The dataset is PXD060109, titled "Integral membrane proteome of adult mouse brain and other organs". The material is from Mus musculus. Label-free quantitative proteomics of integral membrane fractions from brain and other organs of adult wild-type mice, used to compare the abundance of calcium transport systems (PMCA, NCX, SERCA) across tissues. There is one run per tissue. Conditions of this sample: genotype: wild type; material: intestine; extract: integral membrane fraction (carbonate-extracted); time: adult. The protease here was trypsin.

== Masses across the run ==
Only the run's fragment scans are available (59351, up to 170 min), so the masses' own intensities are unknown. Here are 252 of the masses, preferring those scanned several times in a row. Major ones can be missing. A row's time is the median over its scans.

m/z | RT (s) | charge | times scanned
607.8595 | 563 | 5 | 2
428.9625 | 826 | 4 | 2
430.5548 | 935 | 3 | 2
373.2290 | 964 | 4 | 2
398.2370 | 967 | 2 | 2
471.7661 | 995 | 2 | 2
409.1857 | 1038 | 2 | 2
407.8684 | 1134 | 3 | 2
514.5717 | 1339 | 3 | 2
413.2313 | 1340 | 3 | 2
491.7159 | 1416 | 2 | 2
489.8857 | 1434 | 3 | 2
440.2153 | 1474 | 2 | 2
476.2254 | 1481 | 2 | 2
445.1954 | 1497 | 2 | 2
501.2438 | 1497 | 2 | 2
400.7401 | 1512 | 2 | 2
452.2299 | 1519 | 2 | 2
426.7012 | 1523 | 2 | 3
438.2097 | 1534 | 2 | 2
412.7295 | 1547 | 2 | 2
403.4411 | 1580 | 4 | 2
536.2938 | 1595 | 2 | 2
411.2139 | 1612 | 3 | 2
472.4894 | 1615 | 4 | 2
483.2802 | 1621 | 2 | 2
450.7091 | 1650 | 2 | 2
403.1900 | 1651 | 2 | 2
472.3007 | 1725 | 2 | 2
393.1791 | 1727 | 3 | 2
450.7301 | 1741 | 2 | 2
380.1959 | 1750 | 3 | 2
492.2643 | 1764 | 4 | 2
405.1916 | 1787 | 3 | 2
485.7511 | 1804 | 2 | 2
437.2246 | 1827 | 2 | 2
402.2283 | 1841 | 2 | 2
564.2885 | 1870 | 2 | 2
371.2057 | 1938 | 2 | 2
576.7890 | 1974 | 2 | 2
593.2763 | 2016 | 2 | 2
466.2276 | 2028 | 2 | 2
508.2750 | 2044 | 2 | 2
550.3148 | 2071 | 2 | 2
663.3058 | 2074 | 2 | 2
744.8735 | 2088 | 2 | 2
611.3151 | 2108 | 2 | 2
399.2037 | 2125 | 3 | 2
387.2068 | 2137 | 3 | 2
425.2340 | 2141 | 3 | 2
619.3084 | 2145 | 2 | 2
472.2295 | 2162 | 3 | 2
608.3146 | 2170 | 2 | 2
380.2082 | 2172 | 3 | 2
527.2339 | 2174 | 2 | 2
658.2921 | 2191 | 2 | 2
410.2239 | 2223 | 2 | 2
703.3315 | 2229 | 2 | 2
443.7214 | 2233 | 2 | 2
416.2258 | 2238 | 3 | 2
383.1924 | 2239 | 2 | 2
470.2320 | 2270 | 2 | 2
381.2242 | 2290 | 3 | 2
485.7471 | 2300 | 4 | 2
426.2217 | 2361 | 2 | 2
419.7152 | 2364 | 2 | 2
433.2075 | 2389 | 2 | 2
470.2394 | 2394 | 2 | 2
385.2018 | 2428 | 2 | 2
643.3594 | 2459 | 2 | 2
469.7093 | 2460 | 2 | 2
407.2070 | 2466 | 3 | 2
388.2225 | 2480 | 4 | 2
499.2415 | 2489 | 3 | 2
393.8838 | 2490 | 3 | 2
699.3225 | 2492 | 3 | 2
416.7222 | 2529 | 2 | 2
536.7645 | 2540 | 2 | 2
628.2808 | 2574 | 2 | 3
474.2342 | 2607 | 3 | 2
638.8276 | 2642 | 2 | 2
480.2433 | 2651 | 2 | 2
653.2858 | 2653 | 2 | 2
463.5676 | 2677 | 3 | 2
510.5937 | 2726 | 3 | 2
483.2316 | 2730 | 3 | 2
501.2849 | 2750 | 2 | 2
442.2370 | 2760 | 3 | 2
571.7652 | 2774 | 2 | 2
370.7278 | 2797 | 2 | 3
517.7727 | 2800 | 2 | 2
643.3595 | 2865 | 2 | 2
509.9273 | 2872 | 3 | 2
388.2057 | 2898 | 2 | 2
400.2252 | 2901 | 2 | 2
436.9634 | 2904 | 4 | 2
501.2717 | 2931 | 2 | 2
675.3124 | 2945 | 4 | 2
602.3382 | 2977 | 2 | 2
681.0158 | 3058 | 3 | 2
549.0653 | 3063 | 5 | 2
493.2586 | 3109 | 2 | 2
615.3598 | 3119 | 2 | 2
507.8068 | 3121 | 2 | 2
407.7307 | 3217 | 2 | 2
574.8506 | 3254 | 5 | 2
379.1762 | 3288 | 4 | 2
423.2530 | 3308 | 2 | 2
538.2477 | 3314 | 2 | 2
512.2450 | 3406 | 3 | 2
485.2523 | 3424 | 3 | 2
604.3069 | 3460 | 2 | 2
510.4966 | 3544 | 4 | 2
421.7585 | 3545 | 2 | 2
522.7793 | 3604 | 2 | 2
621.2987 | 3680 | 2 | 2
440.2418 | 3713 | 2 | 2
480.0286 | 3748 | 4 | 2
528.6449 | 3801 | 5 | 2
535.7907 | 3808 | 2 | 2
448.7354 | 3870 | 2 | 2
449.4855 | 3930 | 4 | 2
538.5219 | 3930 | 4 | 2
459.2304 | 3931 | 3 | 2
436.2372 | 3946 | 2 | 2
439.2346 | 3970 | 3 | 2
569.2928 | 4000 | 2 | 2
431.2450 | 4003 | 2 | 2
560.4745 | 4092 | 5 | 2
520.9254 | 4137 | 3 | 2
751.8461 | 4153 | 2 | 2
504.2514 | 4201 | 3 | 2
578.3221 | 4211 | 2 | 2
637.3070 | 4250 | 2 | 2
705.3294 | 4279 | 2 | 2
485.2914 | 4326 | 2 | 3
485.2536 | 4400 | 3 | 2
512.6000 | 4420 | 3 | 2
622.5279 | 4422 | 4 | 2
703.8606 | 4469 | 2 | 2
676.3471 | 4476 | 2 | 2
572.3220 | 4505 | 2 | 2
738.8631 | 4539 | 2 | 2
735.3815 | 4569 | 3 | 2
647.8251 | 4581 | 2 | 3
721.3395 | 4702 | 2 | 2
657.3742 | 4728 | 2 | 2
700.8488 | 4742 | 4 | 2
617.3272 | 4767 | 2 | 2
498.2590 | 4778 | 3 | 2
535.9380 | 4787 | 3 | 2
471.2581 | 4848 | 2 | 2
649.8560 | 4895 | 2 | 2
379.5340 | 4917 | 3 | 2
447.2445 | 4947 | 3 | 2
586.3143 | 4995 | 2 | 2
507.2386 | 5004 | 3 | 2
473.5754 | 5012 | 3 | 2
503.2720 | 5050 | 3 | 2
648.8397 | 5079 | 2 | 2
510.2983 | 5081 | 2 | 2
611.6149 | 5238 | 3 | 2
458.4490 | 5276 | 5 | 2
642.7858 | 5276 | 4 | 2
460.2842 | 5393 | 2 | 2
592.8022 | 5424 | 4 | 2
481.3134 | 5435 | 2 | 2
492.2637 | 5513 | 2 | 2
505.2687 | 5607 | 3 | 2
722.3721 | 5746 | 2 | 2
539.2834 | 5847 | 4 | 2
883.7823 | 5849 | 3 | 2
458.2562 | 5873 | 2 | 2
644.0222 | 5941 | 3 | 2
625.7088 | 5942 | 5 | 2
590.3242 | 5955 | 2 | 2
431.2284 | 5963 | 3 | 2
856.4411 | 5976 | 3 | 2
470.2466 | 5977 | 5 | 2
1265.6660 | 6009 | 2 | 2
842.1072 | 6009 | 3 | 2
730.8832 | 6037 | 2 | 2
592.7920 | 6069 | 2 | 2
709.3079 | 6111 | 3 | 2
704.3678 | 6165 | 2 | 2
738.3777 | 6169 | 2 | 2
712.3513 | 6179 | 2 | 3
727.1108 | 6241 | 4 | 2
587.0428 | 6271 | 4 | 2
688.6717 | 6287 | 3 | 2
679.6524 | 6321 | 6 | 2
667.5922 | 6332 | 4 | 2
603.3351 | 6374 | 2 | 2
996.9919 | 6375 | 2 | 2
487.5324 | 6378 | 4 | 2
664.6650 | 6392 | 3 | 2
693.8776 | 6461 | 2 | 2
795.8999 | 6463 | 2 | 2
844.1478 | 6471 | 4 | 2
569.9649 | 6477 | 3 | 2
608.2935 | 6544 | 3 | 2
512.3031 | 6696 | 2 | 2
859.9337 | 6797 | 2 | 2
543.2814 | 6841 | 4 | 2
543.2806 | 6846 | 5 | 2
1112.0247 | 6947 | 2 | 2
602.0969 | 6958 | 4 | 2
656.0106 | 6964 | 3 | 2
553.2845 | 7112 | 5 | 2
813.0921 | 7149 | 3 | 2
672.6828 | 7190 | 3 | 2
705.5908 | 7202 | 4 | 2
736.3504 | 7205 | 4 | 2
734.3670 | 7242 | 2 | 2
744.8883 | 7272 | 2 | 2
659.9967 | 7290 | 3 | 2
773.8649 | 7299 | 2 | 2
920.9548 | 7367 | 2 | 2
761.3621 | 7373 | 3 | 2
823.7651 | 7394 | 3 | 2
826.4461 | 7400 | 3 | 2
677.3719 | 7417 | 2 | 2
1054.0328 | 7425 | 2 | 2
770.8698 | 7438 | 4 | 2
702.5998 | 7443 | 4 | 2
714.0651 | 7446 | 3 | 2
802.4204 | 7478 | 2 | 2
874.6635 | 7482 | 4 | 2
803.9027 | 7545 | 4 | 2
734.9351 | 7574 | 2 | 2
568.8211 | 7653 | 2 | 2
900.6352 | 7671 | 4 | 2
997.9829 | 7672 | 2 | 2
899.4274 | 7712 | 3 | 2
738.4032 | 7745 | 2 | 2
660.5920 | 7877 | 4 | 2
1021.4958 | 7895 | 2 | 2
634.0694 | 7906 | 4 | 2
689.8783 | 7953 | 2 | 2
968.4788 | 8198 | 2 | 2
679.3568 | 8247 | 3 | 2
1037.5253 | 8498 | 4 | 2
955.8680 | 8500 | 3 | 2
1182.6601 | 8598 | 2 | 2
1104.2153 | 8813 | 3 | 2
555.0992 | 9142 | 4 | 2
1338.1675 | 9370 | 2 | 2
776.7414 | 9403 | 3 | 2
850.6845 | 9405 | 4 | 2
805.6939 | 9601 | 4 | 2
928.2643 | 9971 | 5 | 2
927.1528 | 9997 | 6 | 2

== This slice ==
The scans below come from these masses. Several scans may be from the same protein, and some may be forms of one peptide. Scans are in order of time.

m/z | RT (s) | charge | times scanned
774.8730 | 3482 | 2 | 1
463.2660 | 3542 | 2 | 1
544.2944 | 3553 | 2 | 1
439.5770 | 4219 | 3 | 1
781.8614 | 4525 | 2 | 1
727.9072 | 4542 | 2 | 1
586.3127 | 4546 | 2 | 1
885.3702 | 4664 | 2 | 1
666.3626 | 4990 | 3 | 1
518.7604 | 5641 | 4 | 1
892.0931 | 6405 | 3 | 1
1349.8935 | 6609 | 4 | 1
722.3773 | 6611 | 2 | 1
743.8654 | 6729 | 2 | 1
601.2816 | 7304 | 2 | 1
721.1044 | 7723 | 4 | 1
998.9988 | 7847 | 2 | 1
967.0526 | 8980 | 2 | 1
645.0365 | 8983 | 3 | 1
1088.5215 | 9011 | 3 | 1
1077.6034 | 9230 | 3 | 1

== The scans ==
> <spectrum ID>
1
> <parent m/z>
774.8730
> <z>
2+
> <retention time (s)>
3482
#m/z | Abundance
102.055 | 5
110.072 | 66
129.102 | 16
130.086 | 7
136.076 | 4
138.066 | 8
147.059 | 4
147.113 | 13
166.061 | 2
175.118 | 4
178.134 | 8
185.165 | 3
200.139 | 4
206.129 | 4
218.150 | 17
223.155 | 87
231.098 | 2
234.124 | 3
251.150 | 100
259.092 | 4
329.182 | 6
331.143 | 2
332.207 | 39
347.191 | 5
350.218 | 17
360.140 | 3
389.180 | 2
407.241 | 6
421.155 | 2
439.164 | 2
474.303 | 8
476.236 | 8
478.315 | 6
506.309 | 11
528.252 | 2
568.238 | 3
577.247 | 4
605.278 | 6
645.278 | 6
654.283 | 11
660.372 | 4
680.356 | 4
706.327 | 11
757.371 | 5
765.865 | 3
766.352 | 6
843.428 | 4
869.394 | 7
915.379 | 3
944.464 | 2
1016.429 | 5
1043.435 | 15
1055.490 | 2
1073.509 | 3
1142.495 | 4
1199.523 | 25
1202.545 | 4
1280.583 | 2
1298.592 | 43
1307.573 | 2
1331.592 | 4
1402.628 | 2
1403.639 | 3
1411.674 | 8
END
Assigned peaks: b2 251.150, a2 223.155, immonium H 110.072, y11 1298.592, b3-H2O 332.207, y10 1199.523, y2 218.150, b3 350.218, y1-H2O 129.102, y8 1043.435, y1 147.113, y6 706.327, b5 506.309, y4 476.236, y12 1411.674, y7 869.394, y1-NH3 130.086, y5 605.278, b4 407.241, precursor-NH3++ 766.352, a5 478.315, y3-H2O 329.182, immonium E 102.055, y3 347.191, b6 680.356, b10 1202.545, b11 1331.592, int(EE) 259.092, immonium Y 136.076, y9 1142.495, y2-H2O 200.139, precursor-H2O++ 765.865, int(TEE) 360.140, b9 1073.509, b12 isotope 1403.639, int(GVC[Propionamide]) 331.143, b12 1402.628, int(C[Propionamide]YT-H2O) 421.155, int(TE) 231.098, b8 944.464, b9-H2O 1055.490, y11-H2O 1280.583, b9-H2O++ 528.252, int(C[Propionamide]YT) 439.164
Potential peptides:
  HLVGVC[Propionamide]YTEEEAK	90%
Source protein: Cytochrome c1, heme protein, mitochondrial (Cyc1, Q9D0M3)

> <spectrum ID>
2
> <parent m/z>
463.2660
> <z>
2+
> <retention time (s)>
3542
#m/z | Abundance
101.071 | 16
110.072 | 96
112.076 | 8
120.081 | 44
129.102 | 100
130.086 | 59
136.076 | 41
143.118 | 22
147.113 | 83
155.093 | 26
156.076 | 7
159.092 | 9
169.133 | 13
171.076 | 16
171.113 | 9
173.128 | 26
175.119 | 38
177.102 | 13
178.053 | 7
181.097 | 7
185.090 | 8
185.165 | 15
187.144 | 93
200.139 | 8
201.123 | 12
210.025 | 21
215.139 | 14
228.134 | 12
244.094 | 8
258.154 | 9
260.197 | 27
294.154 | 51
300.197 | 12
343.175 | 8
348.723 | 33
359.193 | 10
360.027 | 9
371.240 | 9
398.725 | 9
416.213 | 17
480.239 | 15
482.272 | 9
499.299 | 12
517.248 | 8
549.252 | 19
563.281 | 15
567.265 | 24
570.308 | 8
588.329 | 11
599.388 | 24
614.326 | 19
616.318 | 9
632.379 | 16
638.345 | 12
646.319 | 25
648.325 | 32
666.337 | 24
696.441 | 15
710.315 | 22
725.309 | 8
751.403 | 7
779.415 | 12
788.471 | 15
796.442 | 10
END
Assigned peaks: y1-H2O 129.102, immonium H 110.072, y1 147.113, y1-NH3 130.086, b2 294.154, b5-H2O 648.325, y2 260.197, b5 666.337, b4 567.265, b4-H2O 549.252, y5 632.379, b3 480.239, y6 788.471, y4-NH3++ 215.139, a5 638.345, b6 779.415, immonium W 159.092
Potential peptides:
  HK[Formyl]WSVLK	75%
  [Formyl]-HKWSVLK	15%
Source protein: Cytochrome c1, heme protein, mitochondrial (Cyc1, Q9D0M3)

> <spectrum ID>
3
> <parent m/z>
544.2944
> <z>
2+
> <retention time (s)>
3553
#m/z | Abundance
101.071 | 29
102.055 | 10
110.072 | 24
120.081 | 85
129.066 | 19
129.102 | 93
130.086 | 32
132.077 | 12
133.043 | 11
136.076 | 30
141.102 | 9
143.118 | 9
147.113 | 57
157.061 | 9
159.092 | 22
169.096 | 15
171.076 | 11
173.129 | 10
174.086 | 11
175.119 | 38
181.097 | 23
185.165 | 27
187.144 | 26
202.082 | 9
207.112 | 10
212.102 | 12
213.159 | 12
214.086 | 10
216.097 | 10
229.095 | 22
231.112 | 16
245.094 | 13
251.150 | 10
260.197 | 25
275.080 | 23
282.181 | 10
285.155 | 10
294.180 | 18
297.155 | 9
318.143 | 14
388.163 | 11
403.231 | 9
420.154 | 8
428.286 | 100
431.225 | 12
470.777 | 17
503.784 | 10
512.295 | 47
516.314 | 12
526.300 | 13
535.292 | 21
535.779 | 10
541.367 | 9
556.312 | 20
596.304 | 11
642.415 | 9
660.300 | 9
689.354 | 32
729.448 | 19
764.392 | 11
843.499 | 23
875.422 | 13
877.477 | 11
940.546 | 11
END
Assigned peaks: y4 428.286, y1-H2O 129.102, y1 147.113, precursor-CH4SO++ 512.295, y1-NH3 130.086, y2 260.197, b2-CH4SO 181.097, y8 843.499, precursor-H2O++ 535.292, y7 729.448, y9++ 470.777, b2 245.094, b8-CH4SO 764.392, b9-CH4SO 877.477, b6-CH4SO 596.304, y9 940.546, precursor-NH3++ 535.779, int(IPA) 282.181, y5 541.367, y6 642.415, b6 660.300
Potential peptides:
  M[Oxidation]PNSTIPALK	99%
Source protein: Lysophospholipid acyltransferase 5 (Lpcat3, Q91V01)

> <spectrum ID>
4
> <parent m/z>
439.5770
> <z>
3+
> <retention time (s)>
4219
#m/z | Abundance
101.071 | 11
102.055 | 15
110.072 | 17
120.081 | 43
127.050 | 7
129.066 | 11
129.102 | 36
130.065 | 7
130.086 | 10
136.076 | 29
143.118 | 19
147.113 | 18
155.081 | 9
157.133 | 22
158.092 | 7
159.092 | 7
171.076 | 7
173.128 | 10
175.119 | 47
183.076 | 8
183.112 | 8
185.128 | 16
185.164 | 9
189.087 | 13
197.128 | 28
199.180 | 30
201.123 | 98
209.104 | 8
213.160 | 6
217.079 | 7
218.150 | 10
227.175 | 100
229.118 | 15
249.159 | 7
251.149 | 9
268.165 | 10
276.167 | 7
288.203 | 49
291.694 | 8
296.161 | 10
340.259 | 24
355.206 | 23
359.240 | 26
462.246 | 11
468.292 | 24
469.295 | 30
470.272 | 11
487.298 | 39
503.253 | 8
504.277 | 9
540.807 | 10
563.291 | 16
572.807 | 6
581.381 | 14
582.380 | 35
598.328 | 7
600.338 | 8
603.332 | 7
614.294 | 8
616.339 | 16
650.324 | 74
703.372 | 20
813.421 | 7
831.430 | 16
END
Assigned peaks: y2 288.203, y1 175.119, y4 487.298, y3 359.240, a2 157.133, y6 703.372, y8 831.430, b2 185.128, y5 616.339, immonium E 102.055, y4-NH3 470.272, immonium Q 101.071, b3-H2O 268.165, y5-H2O 598.328, y1-NH3 158.092, y8-H2O 813.421
Potential peptides:
  LATSLGASEQALR	99%
Source protein: Lysophospholipid acyltransferase 5 (Lpcat3, Q91V01)

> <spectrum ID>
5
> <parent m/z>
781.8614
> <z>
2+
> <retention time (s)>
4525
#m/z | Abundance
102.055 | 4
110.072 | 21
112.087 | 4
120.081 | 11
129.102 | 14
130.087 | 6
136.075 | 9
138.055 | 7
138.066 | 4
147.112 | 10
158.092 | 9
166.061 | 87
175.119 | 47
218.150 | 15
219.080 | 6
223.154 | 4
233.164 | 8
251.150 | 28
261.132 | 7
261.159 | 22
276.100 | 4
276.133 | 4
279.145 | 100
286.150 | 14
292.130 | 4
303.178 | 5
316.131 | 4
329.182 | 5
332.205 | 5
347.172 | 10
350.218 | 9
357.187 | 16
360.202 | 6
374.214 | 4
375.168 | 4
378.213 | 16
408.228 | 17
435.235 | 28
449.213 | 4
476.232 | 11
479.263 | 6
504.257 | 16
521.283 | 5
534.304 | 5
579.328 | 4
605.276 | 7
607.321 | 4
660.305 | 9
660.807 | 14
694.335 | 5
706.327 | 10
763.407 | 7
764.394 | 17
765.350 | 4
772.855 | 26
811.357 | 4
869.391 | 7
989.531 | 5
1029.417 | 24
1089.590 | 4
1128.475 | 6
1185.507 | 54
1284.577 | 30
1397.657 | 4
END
Relative to scan 1, the neutral mass is about 13.98 Da heavier. Shared peaks include scan 1's y1, y2, y4, y5, y6 and y7. Moved by the same mass: that scan's b6 to 694.335.
Assigned peaks: b2 279.145, b1 166.061, y10 1185.507, y11 1284.577, a2 251.150, b4 435.235, precursor-H2O++ 772.855, y8 1029.417, immonium H 110.072, b3 378.213, y2 218.150, y1-H2O 129.102, y4 476.232, y6 706.327, y1 147.112, a3 350.218, immonium Y 136.075, y5 605.276, b2-H2O 261.132, y7 869.391, y1-NH3 130.087, b3-H2O 360.202, y3-H2O 329.182, b5 534.304, b6 694.335, y12 1397.657, immonium E 102.055, a1 138.066
Potential peptides:
  [Formyl]-HLVGVC[Carbamidomethyl]YTEEEAK	90%
Source protein: Cytochrome c1, heme protein, mitochondrial (Cyc1, Q9D0M3)

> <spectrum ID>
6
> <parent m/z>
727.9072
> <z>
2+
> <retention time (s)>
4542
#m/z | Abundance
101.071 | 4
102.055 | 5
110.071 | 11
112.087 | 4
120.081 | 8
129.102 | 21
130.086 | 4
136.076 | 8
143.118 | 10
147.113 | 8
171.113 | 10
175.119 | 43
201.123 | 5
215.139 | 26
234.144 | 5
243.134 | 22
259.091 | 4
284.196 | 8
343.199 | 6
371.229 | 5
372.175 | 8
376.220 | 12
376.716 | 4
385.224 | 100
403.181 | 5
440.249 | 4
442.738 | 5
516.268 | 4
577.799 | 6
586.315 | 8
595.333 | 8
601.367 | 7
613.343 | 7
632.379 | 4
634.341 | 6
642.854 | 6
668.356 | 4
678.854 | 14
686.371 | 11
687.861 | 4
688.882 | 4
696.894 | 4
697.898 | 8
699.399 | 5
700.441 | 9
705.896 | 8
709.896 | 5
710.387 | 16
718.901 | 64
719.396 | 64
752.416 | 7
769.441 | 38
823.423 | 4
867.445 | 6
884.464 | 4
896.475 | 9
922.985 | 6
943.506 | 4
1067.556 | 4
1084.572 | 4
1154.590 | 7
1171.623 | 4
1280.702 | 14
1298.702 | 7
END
Assigned peaks: y6++ 385.224, precursor-NH3++ 719.396, precursor-H2O++ 718.901, y1 175.119, y6 769.441, b12 1280.702, y6-H2O++ 376.220, immonium H 110.071, b7 686.371, b2 171.113, a2 143.118, b3 284.196, y10++ 586.315, y10-NH3 1154.590, y6-NH3 752.416, y11++ 642.854, y11-NH3++ 634.341, y10-NH3++ 577.799, y7-NH3 867.445, y12++ 699.399, y7++ 442.738, int(LS) 201.123, int(SSLD) 403.181, b4 371.229, y9-NH3 1067.556, y7 884.464, b5-H2O 440.249, immonium R-NH3 112.087, y10 1171.623, y6-NH3++ 376.716, b8 823.423, y5 632.379, b7-H2O 668.356, y9 1084.572
Potential peptides:
  GLLSSLDHTSIRR	99%
Source protein: Cytochrome c1, heme protein, mitochondrial (Cyc1, Q9D0M3)

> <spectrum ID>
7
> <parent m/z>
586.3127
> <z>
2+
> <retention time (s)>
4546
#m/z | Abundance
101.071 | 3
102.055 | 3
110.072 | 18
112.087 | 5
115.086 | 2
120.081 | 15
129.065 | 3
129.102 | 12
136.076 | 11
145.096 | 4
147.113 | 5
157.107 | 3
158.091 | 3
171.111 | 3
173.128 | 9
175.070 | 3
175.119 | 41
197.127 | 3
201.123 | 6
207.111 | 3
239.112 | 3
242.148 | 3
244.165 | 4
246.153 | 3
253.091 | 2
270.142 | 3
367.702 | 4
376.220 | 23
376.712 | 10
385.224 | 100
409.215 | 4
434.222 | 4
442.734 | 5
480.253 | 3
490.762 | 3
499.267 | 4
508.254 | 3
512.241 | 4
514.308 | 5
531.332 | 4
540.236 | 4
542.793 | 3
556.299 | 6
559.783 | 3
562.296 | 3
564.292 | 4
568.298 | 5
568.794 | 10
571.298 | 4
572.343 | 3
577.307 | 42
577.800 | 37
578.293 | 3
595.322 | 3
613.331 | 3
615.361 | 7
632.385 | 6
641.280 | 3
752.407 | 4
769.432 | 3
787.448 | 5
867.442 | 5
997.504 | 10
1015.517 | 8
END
Relative to scan 6, this peptide measures about 283.19 Da lighter. Shared peaks include scan 6's y1, y5, y6, y6++ and y7++. Shifted by that mass: scan 6's b8 to 540.236 (b5 here), b12 to 997.504 (b9 here).
Assigned peaks: y6++ 385.224, precursor-H2O++ 577.307, y1 175.119, precursor-NH3++ 577.800, y6-H2O++ 376.220, immonium H 110.072, b9 997.504, y6-NH3++ 376.712, int(SL-CO) 173.128, y5-NH3 615.361, y5 632.385, int(SL) 201.123, immonium R-NH3 112.087, y7-NH3 867.442, y7++ 442.734, y4-NH3 514.308, b5 540.236, a5 512.241, y4 531.332, y6-NH3 752.407, y7-NH3++ 434.222, b9++ 499.267, y1-H2O 157.107, b2 175.070, b6 641.280, b3-H2O 270.142, y9++ 542.793, y8-NH3++ 490.762, y1-NH3 158.091, int(HT) 239.112, y6 769.432, int(DH) 253.091
Potential peptides:
  SSLDHTSIRR	99%
Source protein: Cytochrome c1, heme protein, mitochondrial (Cyc1, Q9D0M3)

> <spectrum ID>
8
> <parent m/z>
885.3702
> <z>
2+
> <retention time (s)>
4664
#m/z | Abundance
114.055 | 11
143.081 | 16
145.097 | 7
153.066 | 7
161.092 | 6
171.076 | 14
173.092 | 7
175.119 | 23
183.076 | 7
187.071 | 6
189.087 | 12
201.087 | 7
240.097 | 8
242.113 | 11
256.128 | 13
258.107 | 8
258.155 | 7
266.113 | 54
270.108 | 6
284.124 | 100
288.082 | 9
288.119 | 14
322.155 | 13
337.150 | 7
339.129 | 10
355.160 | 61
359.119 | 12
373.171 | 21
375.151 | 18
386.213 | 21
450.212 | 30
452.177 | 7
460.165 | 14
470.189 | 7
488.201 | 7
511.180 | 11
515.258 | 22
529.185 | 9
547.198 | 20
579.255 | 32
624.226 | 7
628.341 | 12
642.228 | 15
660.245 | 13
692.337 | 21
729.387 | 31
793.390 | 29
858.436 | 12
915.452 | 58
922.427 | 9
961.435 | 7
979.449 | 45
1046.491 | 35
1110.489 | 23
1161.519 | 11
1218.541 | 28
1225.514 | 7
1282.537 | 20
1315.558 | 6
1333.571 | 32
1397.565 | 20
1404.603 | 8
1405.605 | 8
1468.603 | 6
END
Assigned peaks: b3-H2O 284.124, b4-H2O 355.160, y8-CH4SO 915.452, y8 979.449, y9-CH4SO 1046.491, y4 579.255, y12-CH4SO 1333.571, y6-CH4SO 729.387, y3 450.212, y6 793.390, y11-CH4SO 1218.541, y1 175.119, y9 1110.489, y4-CH4SO 515.258, y5 692.337, y3-CH4SO 386.213, b4 373.171, y12 1397.565, y11 1282.537, int(STAD) 375.151, int(ST-H2O) 171.076, int(TAD) 288.119, y2 322.155, b7 660.245, int(ADGD) 359.119, y7-CH4SO 858.436, y5-CH4SO 628.341, int(ST) 189.087, b1 114.055, y10-CH4SO 1161.519, y7 922.427, int(DGD) 288.082, y13-CH4SO isotope 1405.605, y13-CH4SO 1404.603, int(EQ) 258.107, int(EQ-H2O) 240.097, b5 488.201, a2 173.092, b2-H2O 183.076, b5-H2O 470.189, y10 1225.514, b2 201.087, y8-H2O 961.435, y2-CH4SO 258.155, y13 1468.603, int(ST-CO) 161.092, int(TAD-H2O) 270.108, int(AD) 187.071
Potential peptides:
  [Acetyl]-ASTADGDMGETLEQM[Oxidation]R	99%
Source protein: Lysophospholipid acyltransferase 5 (Lpcat3, Q91V01)

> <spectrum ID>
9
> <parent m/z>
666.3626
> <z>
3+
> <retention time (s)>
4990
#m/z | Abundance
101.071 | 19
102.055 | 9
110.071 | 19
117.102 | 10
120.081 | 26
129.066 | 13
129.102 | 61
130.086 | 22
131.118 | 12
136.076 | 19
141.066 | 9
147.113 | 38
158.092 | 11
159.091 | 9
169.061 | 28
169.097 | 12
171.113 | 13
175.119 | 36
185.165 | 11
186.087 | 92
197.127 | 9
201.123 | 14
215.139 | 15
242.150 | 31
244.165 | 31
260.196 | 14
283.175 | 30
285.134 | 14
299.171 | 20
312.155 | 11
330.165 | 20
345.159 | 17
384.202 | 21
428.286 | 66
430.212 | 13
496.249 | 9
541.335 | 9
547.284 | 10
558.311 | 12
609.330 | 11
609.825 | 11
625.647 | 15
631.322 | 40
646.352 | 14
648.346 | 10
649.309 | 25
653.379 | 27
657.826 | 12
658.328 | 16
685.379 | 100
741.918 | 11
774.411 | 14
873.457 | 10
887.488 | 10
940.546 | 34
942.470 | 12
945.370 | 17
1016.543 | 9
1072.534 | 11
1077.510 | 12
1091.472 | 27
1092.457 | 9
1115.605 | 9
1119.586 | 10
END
Against scan 3, the neutral mass is about 909.49 Da heavier. Shared peaks include that scan's y1, y2, y4 and y9.
Assigned peaks: y13++ 685.379, b2 186.087, y4 428.286, y1-H2O 129.102, y1 147.113, y9 940.546, int(PGK) 283.175, b2-NH3 169.061, y13-CH4SO++ 653.379, y1-NH3 130.086, b3 299.171, int(LTD) 330.165, immonium Q 101.071, y2 260.196, int(PGKM[Oxidation]) 430.212, a2 158.092, int(LTD-H2O) 312.155, y14++ 741.918
Potential peptides:
  GQLTDIPGKM[Oxidation]PNSTIPALK	90%
Source protein: Lysophospholipid acyltransferase 5 (Lpcat3, Q91V01)

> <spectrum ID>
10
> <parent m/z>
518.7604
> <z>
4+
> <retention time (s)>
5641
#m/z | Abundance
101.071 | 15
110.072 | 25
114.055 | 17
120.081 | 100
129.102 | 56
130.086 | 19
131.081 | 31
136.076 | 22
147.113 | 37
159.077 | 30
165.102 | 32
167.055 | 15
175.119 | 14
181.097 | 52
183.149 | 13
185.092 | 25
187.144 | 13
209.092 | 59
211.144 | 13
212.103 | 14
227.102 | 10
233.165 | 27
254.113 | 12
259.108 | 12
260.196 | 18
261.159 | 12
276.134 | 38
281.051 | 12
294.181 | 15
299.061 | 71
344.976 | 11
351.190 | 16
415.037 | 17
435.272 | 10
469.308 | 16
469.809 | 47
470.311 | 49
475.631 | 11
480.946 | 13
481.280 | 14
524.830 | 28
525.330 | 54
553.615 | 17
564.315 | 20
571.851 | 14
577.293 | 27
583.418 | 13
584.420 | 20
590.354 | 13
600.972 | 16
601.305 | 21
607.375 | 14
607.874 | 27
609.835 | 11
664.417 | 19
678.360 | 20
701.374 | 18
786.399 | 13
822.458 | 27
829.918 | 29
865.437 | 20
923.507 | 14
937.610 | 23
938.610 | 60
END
Assigned peaks: immonium F 120.081, y13++ 829.918, y14+++ 577.293, immonium H 110.072, b2 185.092, y15+++ isotope 601.305, y14++ 865.437, y4 564.315, y10++ 678.360, y5 701.374, y13+++ 553.615, b1 114.055, y5++ 351.190, y15+++ 600.972, y1 175.119, y12++ 786.399, b3-H2O 254.113, y9++ 609.835, y3 435.272
Potential peptides:
  [Acetyl]-AASAASSEHFEKLHEIFR	99%
Source protein: Vesicle transport through interaction with t-SNAREs homolog 1B (Vti1b, O88384)

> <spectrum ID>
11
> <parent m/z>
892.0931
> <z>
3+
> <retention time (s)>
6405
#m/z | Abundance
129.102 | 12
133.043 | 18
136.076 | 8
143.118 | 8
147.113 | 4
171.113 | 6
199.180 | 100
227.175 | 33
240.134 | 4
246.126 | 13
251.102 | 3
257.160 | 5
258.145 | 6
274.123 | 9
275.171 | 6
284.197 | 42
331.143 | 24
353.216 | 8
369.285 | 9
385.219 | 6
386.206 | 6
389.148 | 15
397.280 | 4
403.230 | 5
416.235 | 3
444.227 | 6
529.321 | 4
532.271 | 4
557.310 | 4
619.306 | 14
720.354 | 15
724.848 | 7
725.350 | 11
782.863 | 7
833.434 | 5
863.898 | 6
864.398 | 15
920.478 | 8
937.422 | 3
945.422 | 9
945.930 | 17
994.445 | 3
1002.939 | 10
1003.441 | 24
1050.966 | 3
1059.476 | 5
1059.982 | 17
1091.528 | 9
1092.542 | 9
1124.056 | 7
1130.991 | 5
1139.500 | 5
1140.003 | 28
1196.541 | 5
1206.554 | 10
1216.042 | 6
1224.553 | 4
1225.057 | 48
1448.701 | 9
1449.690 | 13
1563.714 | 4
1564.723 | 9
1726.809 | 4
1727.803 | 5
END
Assigned peaks: a2 199.180, b3 284.197, b2 227.175, y18++ isotope 1003.441, int(GLC[Carbamidomethyl]) 331.143, immonium C(cam) 133.043, y17++ isotope 945.930, int(C[Carbamidomethyl]ID) 389.148, y6 720.354, y5 619.306, int(LC[Carbamidomethyl]-CO) 246.126, y1-H2O 129.102, y14++ isotope 725.350, y11 1206.554, y18++ 1002.939, a4 369.285, int(LC[Carbamidomethyl]) 274.123, y14 1448.701, y10 1091.528, y17++ 945.422, immonium Y 136.076, y8 920.478, int(IG-CO) 143.118, y14++ 724.848, int(IGLC[Carbamidomethyl]) 444.227, y22-NH3++ 1216.042, y3-H2O 385.219, y16++ 863.898, y2-NH3 258.145, y2 275.171, int(IG) 171.113, y3-NH3 386.206, y3 403.230, y19++ 1059.476, y2-H2O 257.160, y20-NH3++ 1130.991, y20++ 1139.500, y7 833.434, y4 532.271, y22++ 1224.553, y1 147.113, b4 397.280, b5 557.310, y15 1563.714, y19-NH3++ 1050.966
Potential peptides:
  LIGLC[Carbamidomethyl]IDYYDGGKDGNSLTSEQQK	99%
Source protein: Lysophospholipid acyltransferase 5 (Lpcat3, Q91V01)

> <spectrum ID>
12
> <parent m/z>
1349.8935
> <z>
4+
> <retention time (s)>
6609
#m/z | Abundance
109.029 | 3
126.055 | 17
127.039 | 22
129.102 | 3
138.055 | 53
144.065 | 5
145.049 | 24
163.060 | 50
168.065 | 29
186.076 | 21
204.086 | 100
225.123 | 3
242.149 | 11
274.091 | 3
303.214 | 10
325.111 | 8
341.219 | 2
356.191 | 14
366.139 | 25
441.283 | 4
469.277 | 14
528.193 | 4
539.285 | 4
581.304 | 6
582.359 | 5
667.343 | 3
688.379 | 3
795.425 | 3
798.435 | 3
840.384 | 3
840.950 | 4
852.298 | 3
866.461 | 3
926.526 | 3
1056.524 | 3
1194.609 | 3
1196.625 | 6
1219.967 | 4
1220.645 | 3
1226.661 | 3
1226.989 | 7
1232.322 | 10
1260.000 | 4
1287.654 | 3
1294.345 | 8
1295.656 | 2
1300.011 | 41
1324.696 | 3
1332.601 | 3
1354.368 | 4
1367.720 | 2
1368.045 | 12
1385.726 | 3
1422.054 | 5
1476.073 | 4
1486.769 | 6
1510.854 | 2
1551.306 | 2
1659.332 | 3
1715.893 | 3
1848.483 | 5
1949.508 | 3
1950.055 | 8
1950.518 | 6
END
Assigned peaks: nothing assigned
Potential peptides: unidentified

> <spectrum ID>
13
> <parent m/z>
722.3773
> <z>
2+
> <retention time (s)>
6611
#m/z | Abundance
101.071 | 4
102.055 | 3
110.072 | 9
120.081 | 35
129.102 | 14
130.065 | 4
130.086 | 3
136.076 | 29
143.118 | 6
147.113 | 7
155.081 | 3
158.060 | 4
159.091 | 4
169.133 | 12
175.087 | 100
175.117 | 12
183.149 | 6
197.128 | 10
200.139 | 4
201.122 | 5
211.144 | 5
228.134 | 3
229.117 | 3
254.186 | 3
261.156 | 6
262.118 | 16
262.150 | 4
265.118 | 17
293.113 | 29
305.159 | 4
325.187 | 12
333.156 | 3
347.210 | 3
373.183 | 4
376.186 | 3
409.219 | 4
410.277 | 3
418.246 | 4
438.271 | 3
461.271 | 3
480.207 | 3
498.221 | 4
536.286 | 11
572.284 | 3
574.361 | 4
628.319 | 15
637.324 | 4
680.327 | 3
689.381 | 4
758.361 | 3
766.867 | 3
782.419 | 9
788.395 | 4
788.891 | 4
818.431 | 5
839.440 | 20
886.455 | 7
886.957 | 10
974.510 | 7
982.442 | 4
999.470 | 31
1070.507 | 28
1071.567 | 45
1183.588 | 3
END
Assigned peaks: y10 1071.567, b10 1070.507, y11-H2O++ 628.319, y1-H2O 129.102, y10++ 536.286, y9 974.510, y1 147.113, y2 261.156, a2 143.118, y7 818.431, int(PGVED) 498.221, y5 574.361, immonium W 159.091, b3 373.183, y11++ 637.324, y6 689.381, y4 461.271, b11 1183.588, immonium E 102.055, y1-NH3 130.086
Potential peptides:
  GLW[Oxidation]PGVEDLSLNK	90%
Source protein: Lysophospholipid acyltransferase 5 (Lpcat3, Q91V01)

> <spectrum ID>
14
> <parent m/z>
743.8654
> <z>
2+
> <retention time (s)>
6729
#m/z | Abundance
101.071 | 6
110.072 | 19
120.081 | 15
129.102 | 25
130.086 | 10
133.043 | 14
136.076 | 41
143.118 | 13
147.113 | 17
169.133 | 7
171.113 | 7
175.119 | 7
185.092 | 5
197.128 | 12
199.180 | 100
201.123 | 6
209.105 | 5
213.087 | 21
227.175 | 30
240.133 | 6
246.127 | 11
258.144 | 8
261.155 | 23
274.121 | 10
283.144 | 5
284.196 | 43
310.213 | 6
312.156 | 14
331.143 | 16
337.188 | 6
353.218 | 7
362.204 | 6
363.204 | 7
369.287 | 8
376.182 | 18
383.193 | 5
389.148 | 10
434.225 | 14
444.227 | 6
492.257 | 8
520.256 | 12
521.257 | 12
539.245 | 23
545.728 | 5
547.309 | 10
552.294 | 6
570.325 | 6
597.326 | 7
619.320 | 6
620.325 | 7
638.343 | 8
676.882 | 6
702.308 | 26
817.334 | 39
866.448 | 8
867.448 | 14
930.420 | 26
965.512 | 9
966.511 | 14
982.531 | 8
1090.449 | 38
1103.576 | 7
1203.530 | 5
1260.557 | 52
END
Compared with scan 11, this peptide measures about 1187.54 Da lighter. The peaks in common include that scan's b2, b3 and y1. Shifted by that mass, divided by the ion's charge: that scan's y14 to 261.155 (y3 here), y15 to 376.182 (y4 here), y20++ to 545.728 (y9++ here).
Assigned peaks: a2 199.180, y11 1260.557, b3 284.196, immonium Y 136.076, y7 817.334, y9 1090.449, b2 227.175, y6 702.308, y8 930.420, y1-H2O 129.102, y5 539.245, y3 261.155, y4 376.182, y1 147.113, int(GLC[Carbamidomethyl]) 331.143, immonium C(cam) 133.043, int(IG-CO) 143.118, int(LC[Carbamidomethyl]-CO) 246.127, int(C[Carbamidomethyl]ID) 389.148, y1-NH3 130.086, int(LC[Carbamidomethyl]) 274.121, int(IG) 171.113, int(IGLC[Carbamidomethyl]) 444.227, y10 1203.530, y9++ 545.728
Potential peptides:
  LIGLC[Carbamidomethyl]IDYYDGGK	99%
Source protein: Lysophospholipid acyltransferase 5 (Lpcat3, Q91V01)

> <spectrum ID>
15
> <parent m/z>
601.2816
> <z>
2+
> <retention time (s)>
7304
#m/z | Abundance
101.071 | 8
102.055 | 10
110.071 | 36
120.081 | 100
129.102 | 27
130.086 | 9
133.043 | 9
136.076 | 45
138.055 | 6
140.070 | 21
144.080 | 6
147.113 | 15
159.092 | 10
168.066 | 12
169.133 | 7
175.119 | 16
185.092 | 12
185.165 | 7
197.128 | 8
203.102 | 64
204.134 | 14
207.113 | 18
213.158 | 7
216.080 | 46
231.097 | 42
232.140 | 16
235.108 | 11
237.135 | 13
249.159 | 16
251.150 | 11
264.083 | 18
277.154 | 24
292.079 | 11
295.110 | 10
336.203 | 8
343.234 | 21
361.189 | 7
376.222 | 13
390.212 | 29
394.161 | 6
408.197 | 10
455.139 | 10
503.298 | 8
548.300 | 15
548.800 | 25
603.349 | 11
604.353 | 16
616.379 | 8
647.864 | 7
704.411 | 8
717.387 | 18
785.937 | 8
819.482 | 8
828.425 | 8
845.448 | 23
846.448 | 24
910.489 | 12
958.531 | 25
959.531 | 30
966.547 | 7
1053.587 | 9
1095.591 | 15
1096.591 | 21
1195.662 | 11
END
Assigned peaks: immonium Y 136.076, y3 390.212, y1-H2O 129.102, a2 264.083, y1 147.113, y2 204.134, y7 910.489, b2 292.079, immonium W 159.092, b3 455.139, a1 133.043, y1-NH3 130.086, y5 616.379, y4 503.298
Potential peptides:
  C[Carbamidomethyl]MYMLIWGK	99%
Source protein: Lysophospholipid acyltransferase 5 (Lpcat3, Q91V01)
Further peaks fit a co-eluting peptide: TEYLVVHLQGSLVEGR, 3+, precursor 600.66. Ions: y1 175.119, b2 231.097, y2 232.140, b3 394.161, y7 717.387, y8 845.448, y9 958.531, y10 1095.591

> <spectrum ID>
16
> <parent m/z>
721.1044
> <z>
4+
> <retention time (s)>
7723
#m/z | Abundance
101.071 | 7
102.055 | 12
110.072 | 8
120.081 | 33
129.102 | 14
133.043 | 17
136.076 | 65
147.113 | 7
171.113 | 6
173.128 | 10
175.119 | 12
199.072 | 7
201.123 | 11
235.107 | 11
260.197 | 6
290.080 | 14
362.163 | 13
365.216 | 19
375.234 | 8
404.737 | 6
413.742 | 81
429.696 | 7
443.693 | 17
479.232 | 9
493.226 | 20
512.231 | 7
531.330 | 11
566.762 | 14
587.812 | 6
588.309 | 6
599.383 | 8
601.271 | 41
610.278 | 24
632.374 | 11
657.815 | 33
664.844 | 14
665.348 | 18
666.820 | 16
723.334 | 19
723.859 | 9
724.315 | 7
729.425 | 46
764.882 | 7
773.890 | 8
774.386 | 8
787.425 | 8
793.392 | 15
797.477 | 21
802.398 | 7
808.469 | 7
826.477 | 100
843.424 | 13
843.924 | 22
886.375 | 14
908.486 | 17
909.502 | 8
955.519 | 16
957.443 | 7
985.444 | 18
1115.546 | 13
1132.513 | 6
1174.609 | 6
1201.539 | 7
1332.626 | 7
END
Assigned peaks: y8 826.477, y8++ 413.742, immonium Y 136.076, y7 729.425, b11-H2O++ 601.271, b12-H2O++ 657.815, immonium F 120.081, b11++ 610.278, b9++ 493.226, y7++ 365.216, b9 985.444, b8++ 443.693, immonium C(cam) 133.043, y9 955.519, b12++ 666.820, b15-H2O++ 793.392, int(C[Carbamidomethyl]E) 290.080, b8 886.375, b10++ 566.762, b7++ 362.163, y10 1115.546, immonium E 102.055, y1 175.119, y5 531.330, int(SL) 201.123, y6 632.374, int(FS) 235.107, int(SL-CO) 173.128, b14++ isotope 774.386, y3 375.234, immonium H 110.072, b14++ 773.890, b12 1332.626, b14-H2O++ 764.882, b11-H2O 1201.539, b15++ 802.398, y8-H2O 808.469, b10 1132.513, y8-H2O++ 404.737
Potential peptides:
  ARHGGEDYVFSLLTGYC[Carbamidomethyl]EPPTGVSLR	99%
Source protein: Cytochrome c1, heme protein, mitochondrial (Cyc1, Q9D0M3)

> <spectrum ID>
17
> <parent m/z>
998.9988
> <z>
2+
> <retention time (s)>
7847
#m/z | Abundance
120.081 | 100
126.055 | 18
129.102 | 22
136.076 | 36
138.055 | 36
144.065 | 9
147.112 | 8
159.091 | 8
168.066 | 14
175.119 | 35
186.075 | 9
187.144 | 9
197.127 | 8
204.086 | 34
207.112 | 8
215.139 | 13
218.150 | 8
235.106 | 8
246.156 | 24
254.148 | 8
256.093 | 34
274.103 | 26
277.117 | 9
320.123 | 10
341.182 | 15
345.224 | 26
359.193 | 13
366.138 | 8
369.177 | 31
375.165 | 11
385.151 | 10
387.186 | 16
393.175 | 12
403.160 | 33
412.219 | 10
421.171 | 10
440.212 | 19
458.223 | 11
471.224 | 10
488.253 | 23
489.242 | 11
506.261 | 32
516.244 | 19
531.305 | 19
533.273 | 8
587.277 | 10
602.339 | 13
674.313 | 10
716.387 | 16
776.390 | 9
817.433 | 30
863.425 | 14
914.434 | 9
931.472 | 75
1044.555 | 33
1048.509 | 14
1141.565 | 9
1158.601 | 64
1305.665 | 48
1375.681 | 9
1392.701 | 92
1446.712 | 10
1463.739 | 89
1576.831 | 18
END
Assigned peaks: immonium F 120.081, y12 1392.701, y13 1463.739, y8 931.472, y10 1158.601, y11 1305.665, y1 175.119, int(N[Deamidated]GT-H2O) 256.093, y9 1044.555, b4-H2O 403.160, y7 817.433, int(N[Deamidated]GT) 274.103, y3 345.224, y2 246.156, y4 531.305, b5-H2O 516.244, y14 1576.831, y6 716.387, int(N[Deamidated]GTI) 387.186, b10-H2O 1048.509, y5 602.339, int(TI) 215.139, a4 393.175, int(FNIN) 489.242, b4 421.171, b6-H2O 587.277, b7-H2O 674.313, y13-NH3 1446.712, b3 320.123, y10-NH3 1141.565, int(TI-CO) 187.144, y12-NH3 1375.681, a2 235.106, int(TI-H2O) 197.127, immonium W 159.091
Potential peptides:
  FN[Deamidated]GTIASFNINTNAWVAR	98%
Source protein: Lysophospholipid acyltransferase 5 (Lpcat3, Q91V01)

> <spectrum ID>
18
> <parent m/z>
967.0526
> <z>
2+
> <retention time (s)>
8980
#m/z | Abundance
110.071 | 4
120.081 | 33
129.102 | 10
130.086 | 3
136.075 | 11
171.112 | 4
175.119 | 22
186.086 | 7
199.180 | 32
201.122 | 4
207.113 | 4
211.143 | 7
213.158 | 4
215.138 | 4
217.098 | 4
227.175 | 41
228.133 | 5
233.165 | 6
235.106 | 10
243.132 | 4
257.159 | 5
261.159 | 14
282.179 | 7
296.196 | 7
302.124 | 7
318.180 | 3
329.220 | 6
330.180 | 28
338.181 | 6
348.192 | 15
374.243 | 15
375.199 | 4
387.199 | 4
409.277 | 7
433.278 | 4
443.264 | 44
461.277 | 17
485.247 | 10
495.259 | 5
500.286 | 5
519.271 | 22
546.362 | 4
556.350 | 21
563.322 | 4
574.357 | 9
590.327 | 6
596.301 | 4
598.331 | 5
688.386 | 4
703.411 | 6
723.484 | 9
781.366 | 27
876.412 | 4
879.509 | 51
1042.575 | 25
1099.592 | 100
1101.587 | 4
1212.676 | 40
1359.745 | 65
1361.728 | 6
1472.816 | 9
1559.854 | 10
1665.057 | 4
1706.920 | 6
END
Assigned peaks: y9 1099.592, y11 1359.745, y7 879.509, b4-H2O 443.264, b2 227.175, y10 1212.676, immonium F 120.081, a2 199.180, int(IFS-H2O) 330.180, y8 1042.575, y1 175.119, b5-H2O 556.350, b4 461.277, int(IFS) 348.192, b3 374.243, int(IF) 261.159, immonium Y 136.075, int(FS) 235.106, y13 1559.854, y3 485.247, b5 574.357, y12 1472.816, int(PL) 211.143, int(PLA) 282.179, int(IF-CO) 233.165, y2 338.181, y14 1706.920, b6-H2O 703.411, int(FSIF) 495.259, y4 598.331, int(FS-H2O) 217.098, int(SI) 201.122, a4 433.278, int(FS-CO) 207.113, a5 546.362, int(LG) 171.112, int(FLG) 318.180
Potential peptides:
  LIFSIFLGYPLALFYR	99%
Source protein: Lysophospholipid acyltransferase 5 (Lpcat3, Q91V01)

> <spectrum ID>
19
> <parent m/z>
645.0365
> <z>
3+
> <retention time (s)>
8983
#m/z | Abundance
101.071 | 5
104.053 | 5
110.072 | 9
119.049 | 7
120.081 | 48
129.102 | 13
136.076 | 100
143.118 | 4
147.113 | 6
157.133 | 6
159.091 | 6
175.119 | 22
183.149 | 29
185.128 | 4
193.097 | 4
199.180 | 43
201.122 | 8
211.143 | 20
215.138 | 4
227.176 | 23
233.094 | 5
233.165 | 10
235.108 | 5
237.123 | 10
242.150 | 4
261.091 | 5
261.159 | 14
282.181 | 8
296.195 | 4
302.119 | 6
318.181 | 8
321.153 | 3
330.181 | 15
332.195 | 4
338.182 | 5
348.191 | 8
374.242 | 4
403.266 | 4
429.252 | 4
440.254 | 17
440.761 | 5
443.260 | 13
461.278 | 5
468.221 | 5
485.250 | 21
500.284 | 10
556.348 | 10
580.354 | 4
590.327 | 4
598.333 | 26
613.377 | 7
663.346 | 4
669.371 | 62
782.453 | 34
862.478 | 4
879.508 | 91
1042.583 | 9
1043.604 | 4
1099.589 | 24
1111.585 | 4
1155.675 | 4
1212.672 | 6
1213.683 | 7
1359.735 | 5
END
Same neutral mass as scan 18, in a different charge state and at about the same time. The peaks in common include that scan's y1, y2, y3, y4, y7, y9, y10 and y11.
Assigned peaks: immonium Y 136.076, y7 879.508, y5 669.371, immonium F 120.081, a2 199.180, y6 782.453, int(PL-CO) 183.149, y4 598.333, y9 1099.589, b2 227.176, y1 175.119, y3 485.250, int(PL) 211.143, y7++ 440.254, int(IFS-H2O) 330.181, int(IF) 261.159, b4-H2O 443.260, b5-H2O 556.348, int(IF-CO) 233.165, int(PLA) 282.181, int(SI) 201.122, int(IFS) 348.191, int(FLG) 318.181, y10 isotope 1213.683, int(LA-CO) 157.133, y10 1212.672, y3-NH3 468.221, y11 1359.735, y2 338.182, int(FS) 235.108, b4 461.278, int(LA) 185.128, b3 374.242, y7-NH3 862.478, int(ALF) 332.195, y2-NH3 321.153
Potential peptides:
  LIFSIFLGYPLALFYR	99%
Source protein: Lysophospholipid acyltransferase 5 (Lpcat3, Q91V01)

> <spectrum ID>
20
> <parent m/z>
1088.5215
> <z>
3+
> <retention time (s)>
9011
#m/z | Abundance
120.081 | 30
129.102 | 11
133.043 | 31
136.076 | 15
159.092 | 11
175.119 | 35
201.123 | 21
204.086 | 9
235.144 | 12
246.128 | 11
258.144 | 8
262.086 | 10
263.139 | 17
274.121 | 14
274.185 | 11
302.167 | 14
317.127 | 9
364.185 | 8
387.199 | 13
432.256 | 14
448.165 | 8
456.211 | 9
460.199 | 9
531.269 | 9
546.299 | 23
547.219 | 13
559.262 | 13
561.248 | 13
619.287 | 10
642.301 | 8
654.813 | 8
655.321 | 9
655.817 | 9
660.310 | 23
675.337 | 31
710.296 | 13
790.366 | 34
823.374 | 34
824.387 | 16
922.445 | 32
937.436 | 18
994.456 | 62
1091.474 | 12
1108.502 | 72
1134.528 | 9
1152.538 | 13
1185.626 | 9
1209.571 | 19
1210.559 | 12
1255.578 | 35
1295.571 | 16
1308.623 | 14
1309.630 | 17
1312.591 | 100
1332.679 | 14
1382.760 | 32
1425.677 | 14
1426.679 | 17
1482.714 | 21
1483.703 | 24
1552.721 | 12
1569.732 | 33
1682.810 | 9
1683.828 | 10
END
Assigned peaks: y12 1312.591, y10 1108.502, y9 994.456, y11 1255.578, y1 175.119, b6 823.374, y7 790.366, y15 1569.732, b7 922.445, immonium C(cam) 133.043, y6 675.337, immonium F 120.081, y5 546.299, y14 1482.714, int(VT) 201.123, b10 1209.571, y8 937.436, b11 isotope 1309.630, b2 263.139, y13 isotope 1426.679, y12-NH3 1295.571, immonium Y 136.076, int(C[Carbamidomethyl]I) 274.121, y4 432.256, y13 1425.677, b11 1308.623, b5 710.296, int(TC[Carbamidomethyl]WL) 561.248, b9 1152.538, y15-NH3 1552.721, a2 235.144, y10-NH3 1091.474, int(C[Carbamidomethyl]I-CO) 246.128, immonium W 159.092, y2 274.185, int(TC[Carbamidomethyl]) 262.086, y11-H2O++ 619.287, int(GVC[Carbamidomethyl]) 317.127, int(C[Carbamidomethyl]WL) 460.199, y16 1682.810, b9-H2O 1134.528, int(LSG) 258.144, b3 364.185, int(TC[Carbamidomethyl]W) 448.165
Potential peptides:
  YVTC[Carbamidomethyl]WLVTEGVC[Carbamidomethyl]ILSGLGFNGFDENGTVR	99%
Source protein: Lysophospholipid acyltransferase 5 (Lpcat3, Q91V01)

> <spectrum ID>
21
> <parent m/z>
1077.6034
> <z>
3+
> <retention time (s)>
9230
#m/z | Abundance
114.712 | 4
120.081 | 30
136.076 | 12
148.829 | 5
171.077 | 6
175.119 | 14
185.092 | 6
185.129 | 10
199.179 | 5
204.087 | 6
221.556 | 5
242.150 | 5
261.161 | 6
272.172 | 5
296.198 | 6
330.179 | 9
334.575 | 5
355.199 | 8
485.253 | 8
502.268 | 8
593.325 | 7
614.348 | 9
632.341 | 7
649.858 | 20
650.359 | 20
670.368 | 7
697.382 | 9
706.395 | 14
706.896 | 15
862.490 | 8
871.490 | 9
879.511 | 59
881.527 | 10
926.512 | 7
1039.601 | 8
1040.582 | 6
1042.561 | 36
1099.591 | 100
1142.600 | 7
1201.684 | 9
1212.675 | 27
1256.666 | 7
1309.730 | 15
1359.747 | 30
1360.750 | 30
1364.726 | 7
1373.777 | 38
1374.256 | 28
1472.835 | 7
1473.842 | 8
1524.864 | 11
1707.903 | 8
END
Relative to scan 18, the neutral mass is about 1297.70 Da heavier. Recurring here: scan 18's y1, y3, y7, y8, y9, y10, y11 and y12. Moved by the same mass: that scan's b2 to 1524.864 (b15 here).
Assigned peaks: y9 1099.591, y7 879.511, b26++ 1373.777, y8 1042.561, y11 isotope 1360.750, y11 1359.747, immonium F 120.081, y10 1212.675, b13++ isotope 650.359, b13++ 649.858, b14++ isotope 706.896, b14++ 706.395, y1 175.119, immonium Y 136.076, b15 1524.864, b2 185.129, b17-NH3++ 871.490, b7 614.348, b14-H2O++ 697.382, y7-NH3 862.490, y3 485.253, y12 isotope 1473.842, b4-H2O 355.199, b12 1142.600, y24-NH3++ 1364.726, y12 1472.835, int(IF) 261.161, int(LGA) 242.150
Potential peptides:
  LATSLGASEQALRLIFSIFLGYPLALFYR	99%
Source protein: Lysophospholipid acyltransferase 5 (Lpcat3, Q91V01)

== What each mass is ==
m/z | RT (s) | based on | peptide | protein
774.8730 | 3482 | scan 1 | HLVGVC[Propionamide]YTEEEAK | Cyc1
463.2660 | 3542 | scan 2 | HK[Formyl]WSVLK (site uncertain) | Cyc1
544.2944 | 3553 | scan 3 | M[Oxidation]PNSTIPALK | Lpcat3
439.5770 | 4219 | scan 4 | LATSLGASEQALR | Lpcat3
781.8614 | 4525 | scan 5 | [Formyl]-HLVGVC[Carbamidomethyl]YTEEEAK | Cyc1
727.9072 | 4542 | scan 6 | GLLSSLDHTSIRR | Cyc1
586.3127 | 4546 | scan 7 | SSLDHTSIRR | Cyc1
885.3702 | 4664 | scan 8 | [Acetyl]-ASTADGDMGETLEQM[Oxidation]R | Lpcat3
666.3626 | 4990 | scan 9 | GQLTDIPGKM[Oxidation]PNSTIPALK | Lpcat3
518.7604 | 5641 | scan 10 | [Acetyl]-AASAASSEHFEKLHEIFR | Vti1b
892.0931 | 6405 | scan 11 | LIGLC[Carbamidomethyl]IDYYDGGKDGNSLTSEQQK | Lpcat3
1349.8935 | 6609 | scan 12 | no label | -
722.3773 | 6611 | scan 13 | GLW[Oxidation]PGVEDLSLNK | Lpcat3
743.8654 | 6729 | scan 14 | LIGLC[Carbamidomethyl]IDYYDGGK | Lpcat3
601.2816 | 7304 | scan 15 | C[Carbamidomethyl]MYMLIWGK | Lpcat3
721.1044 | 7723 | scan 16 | ARHGGEDYVFSLLTGYC[Carbamidomethyl]EPPTGVSLR | Cyc1
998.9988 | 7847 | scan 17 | FN[Deamidated]GTIASFNINTNAWVAR | Lpcat3
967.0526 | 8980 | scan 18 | LIFSIFLGYPLALFYR | Lpcat3
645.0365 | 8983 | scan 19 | LIFSIFLGYPLALFYR | Lpcat3
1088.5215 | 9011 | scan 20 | YVTC[Carbamidomethyl]WLVTEGVC[Carbamidomethyl]ILSGLGFNGFDENGTVR | Lpcat3
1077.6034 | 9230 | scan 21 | LATSLGASEQALRLIFSIFLGYPLALFYR | Lpcat3

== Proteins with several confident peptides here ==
- Scans 1, 2, 5, 6, 7 and 16: 5 peptides of Cytochrome c1, heme protein, mitochondrial (Cyc1, Q9D0M3). These scans cover residues 100-112, 134-146, 203-228 and 309-315 of its 325 residues.
- Scans 3, 4, 8, 9, 11, 13, 14, 15, 17, 18, 19, 20 and 21: 12 peptides of Lysophospholipid acyltransferase 5 (Lpcat3, Q91V01). These scans cover residues 2-59, 152-175, 214-232, 270-278, 284-312 and 330-347 of its 487 residues.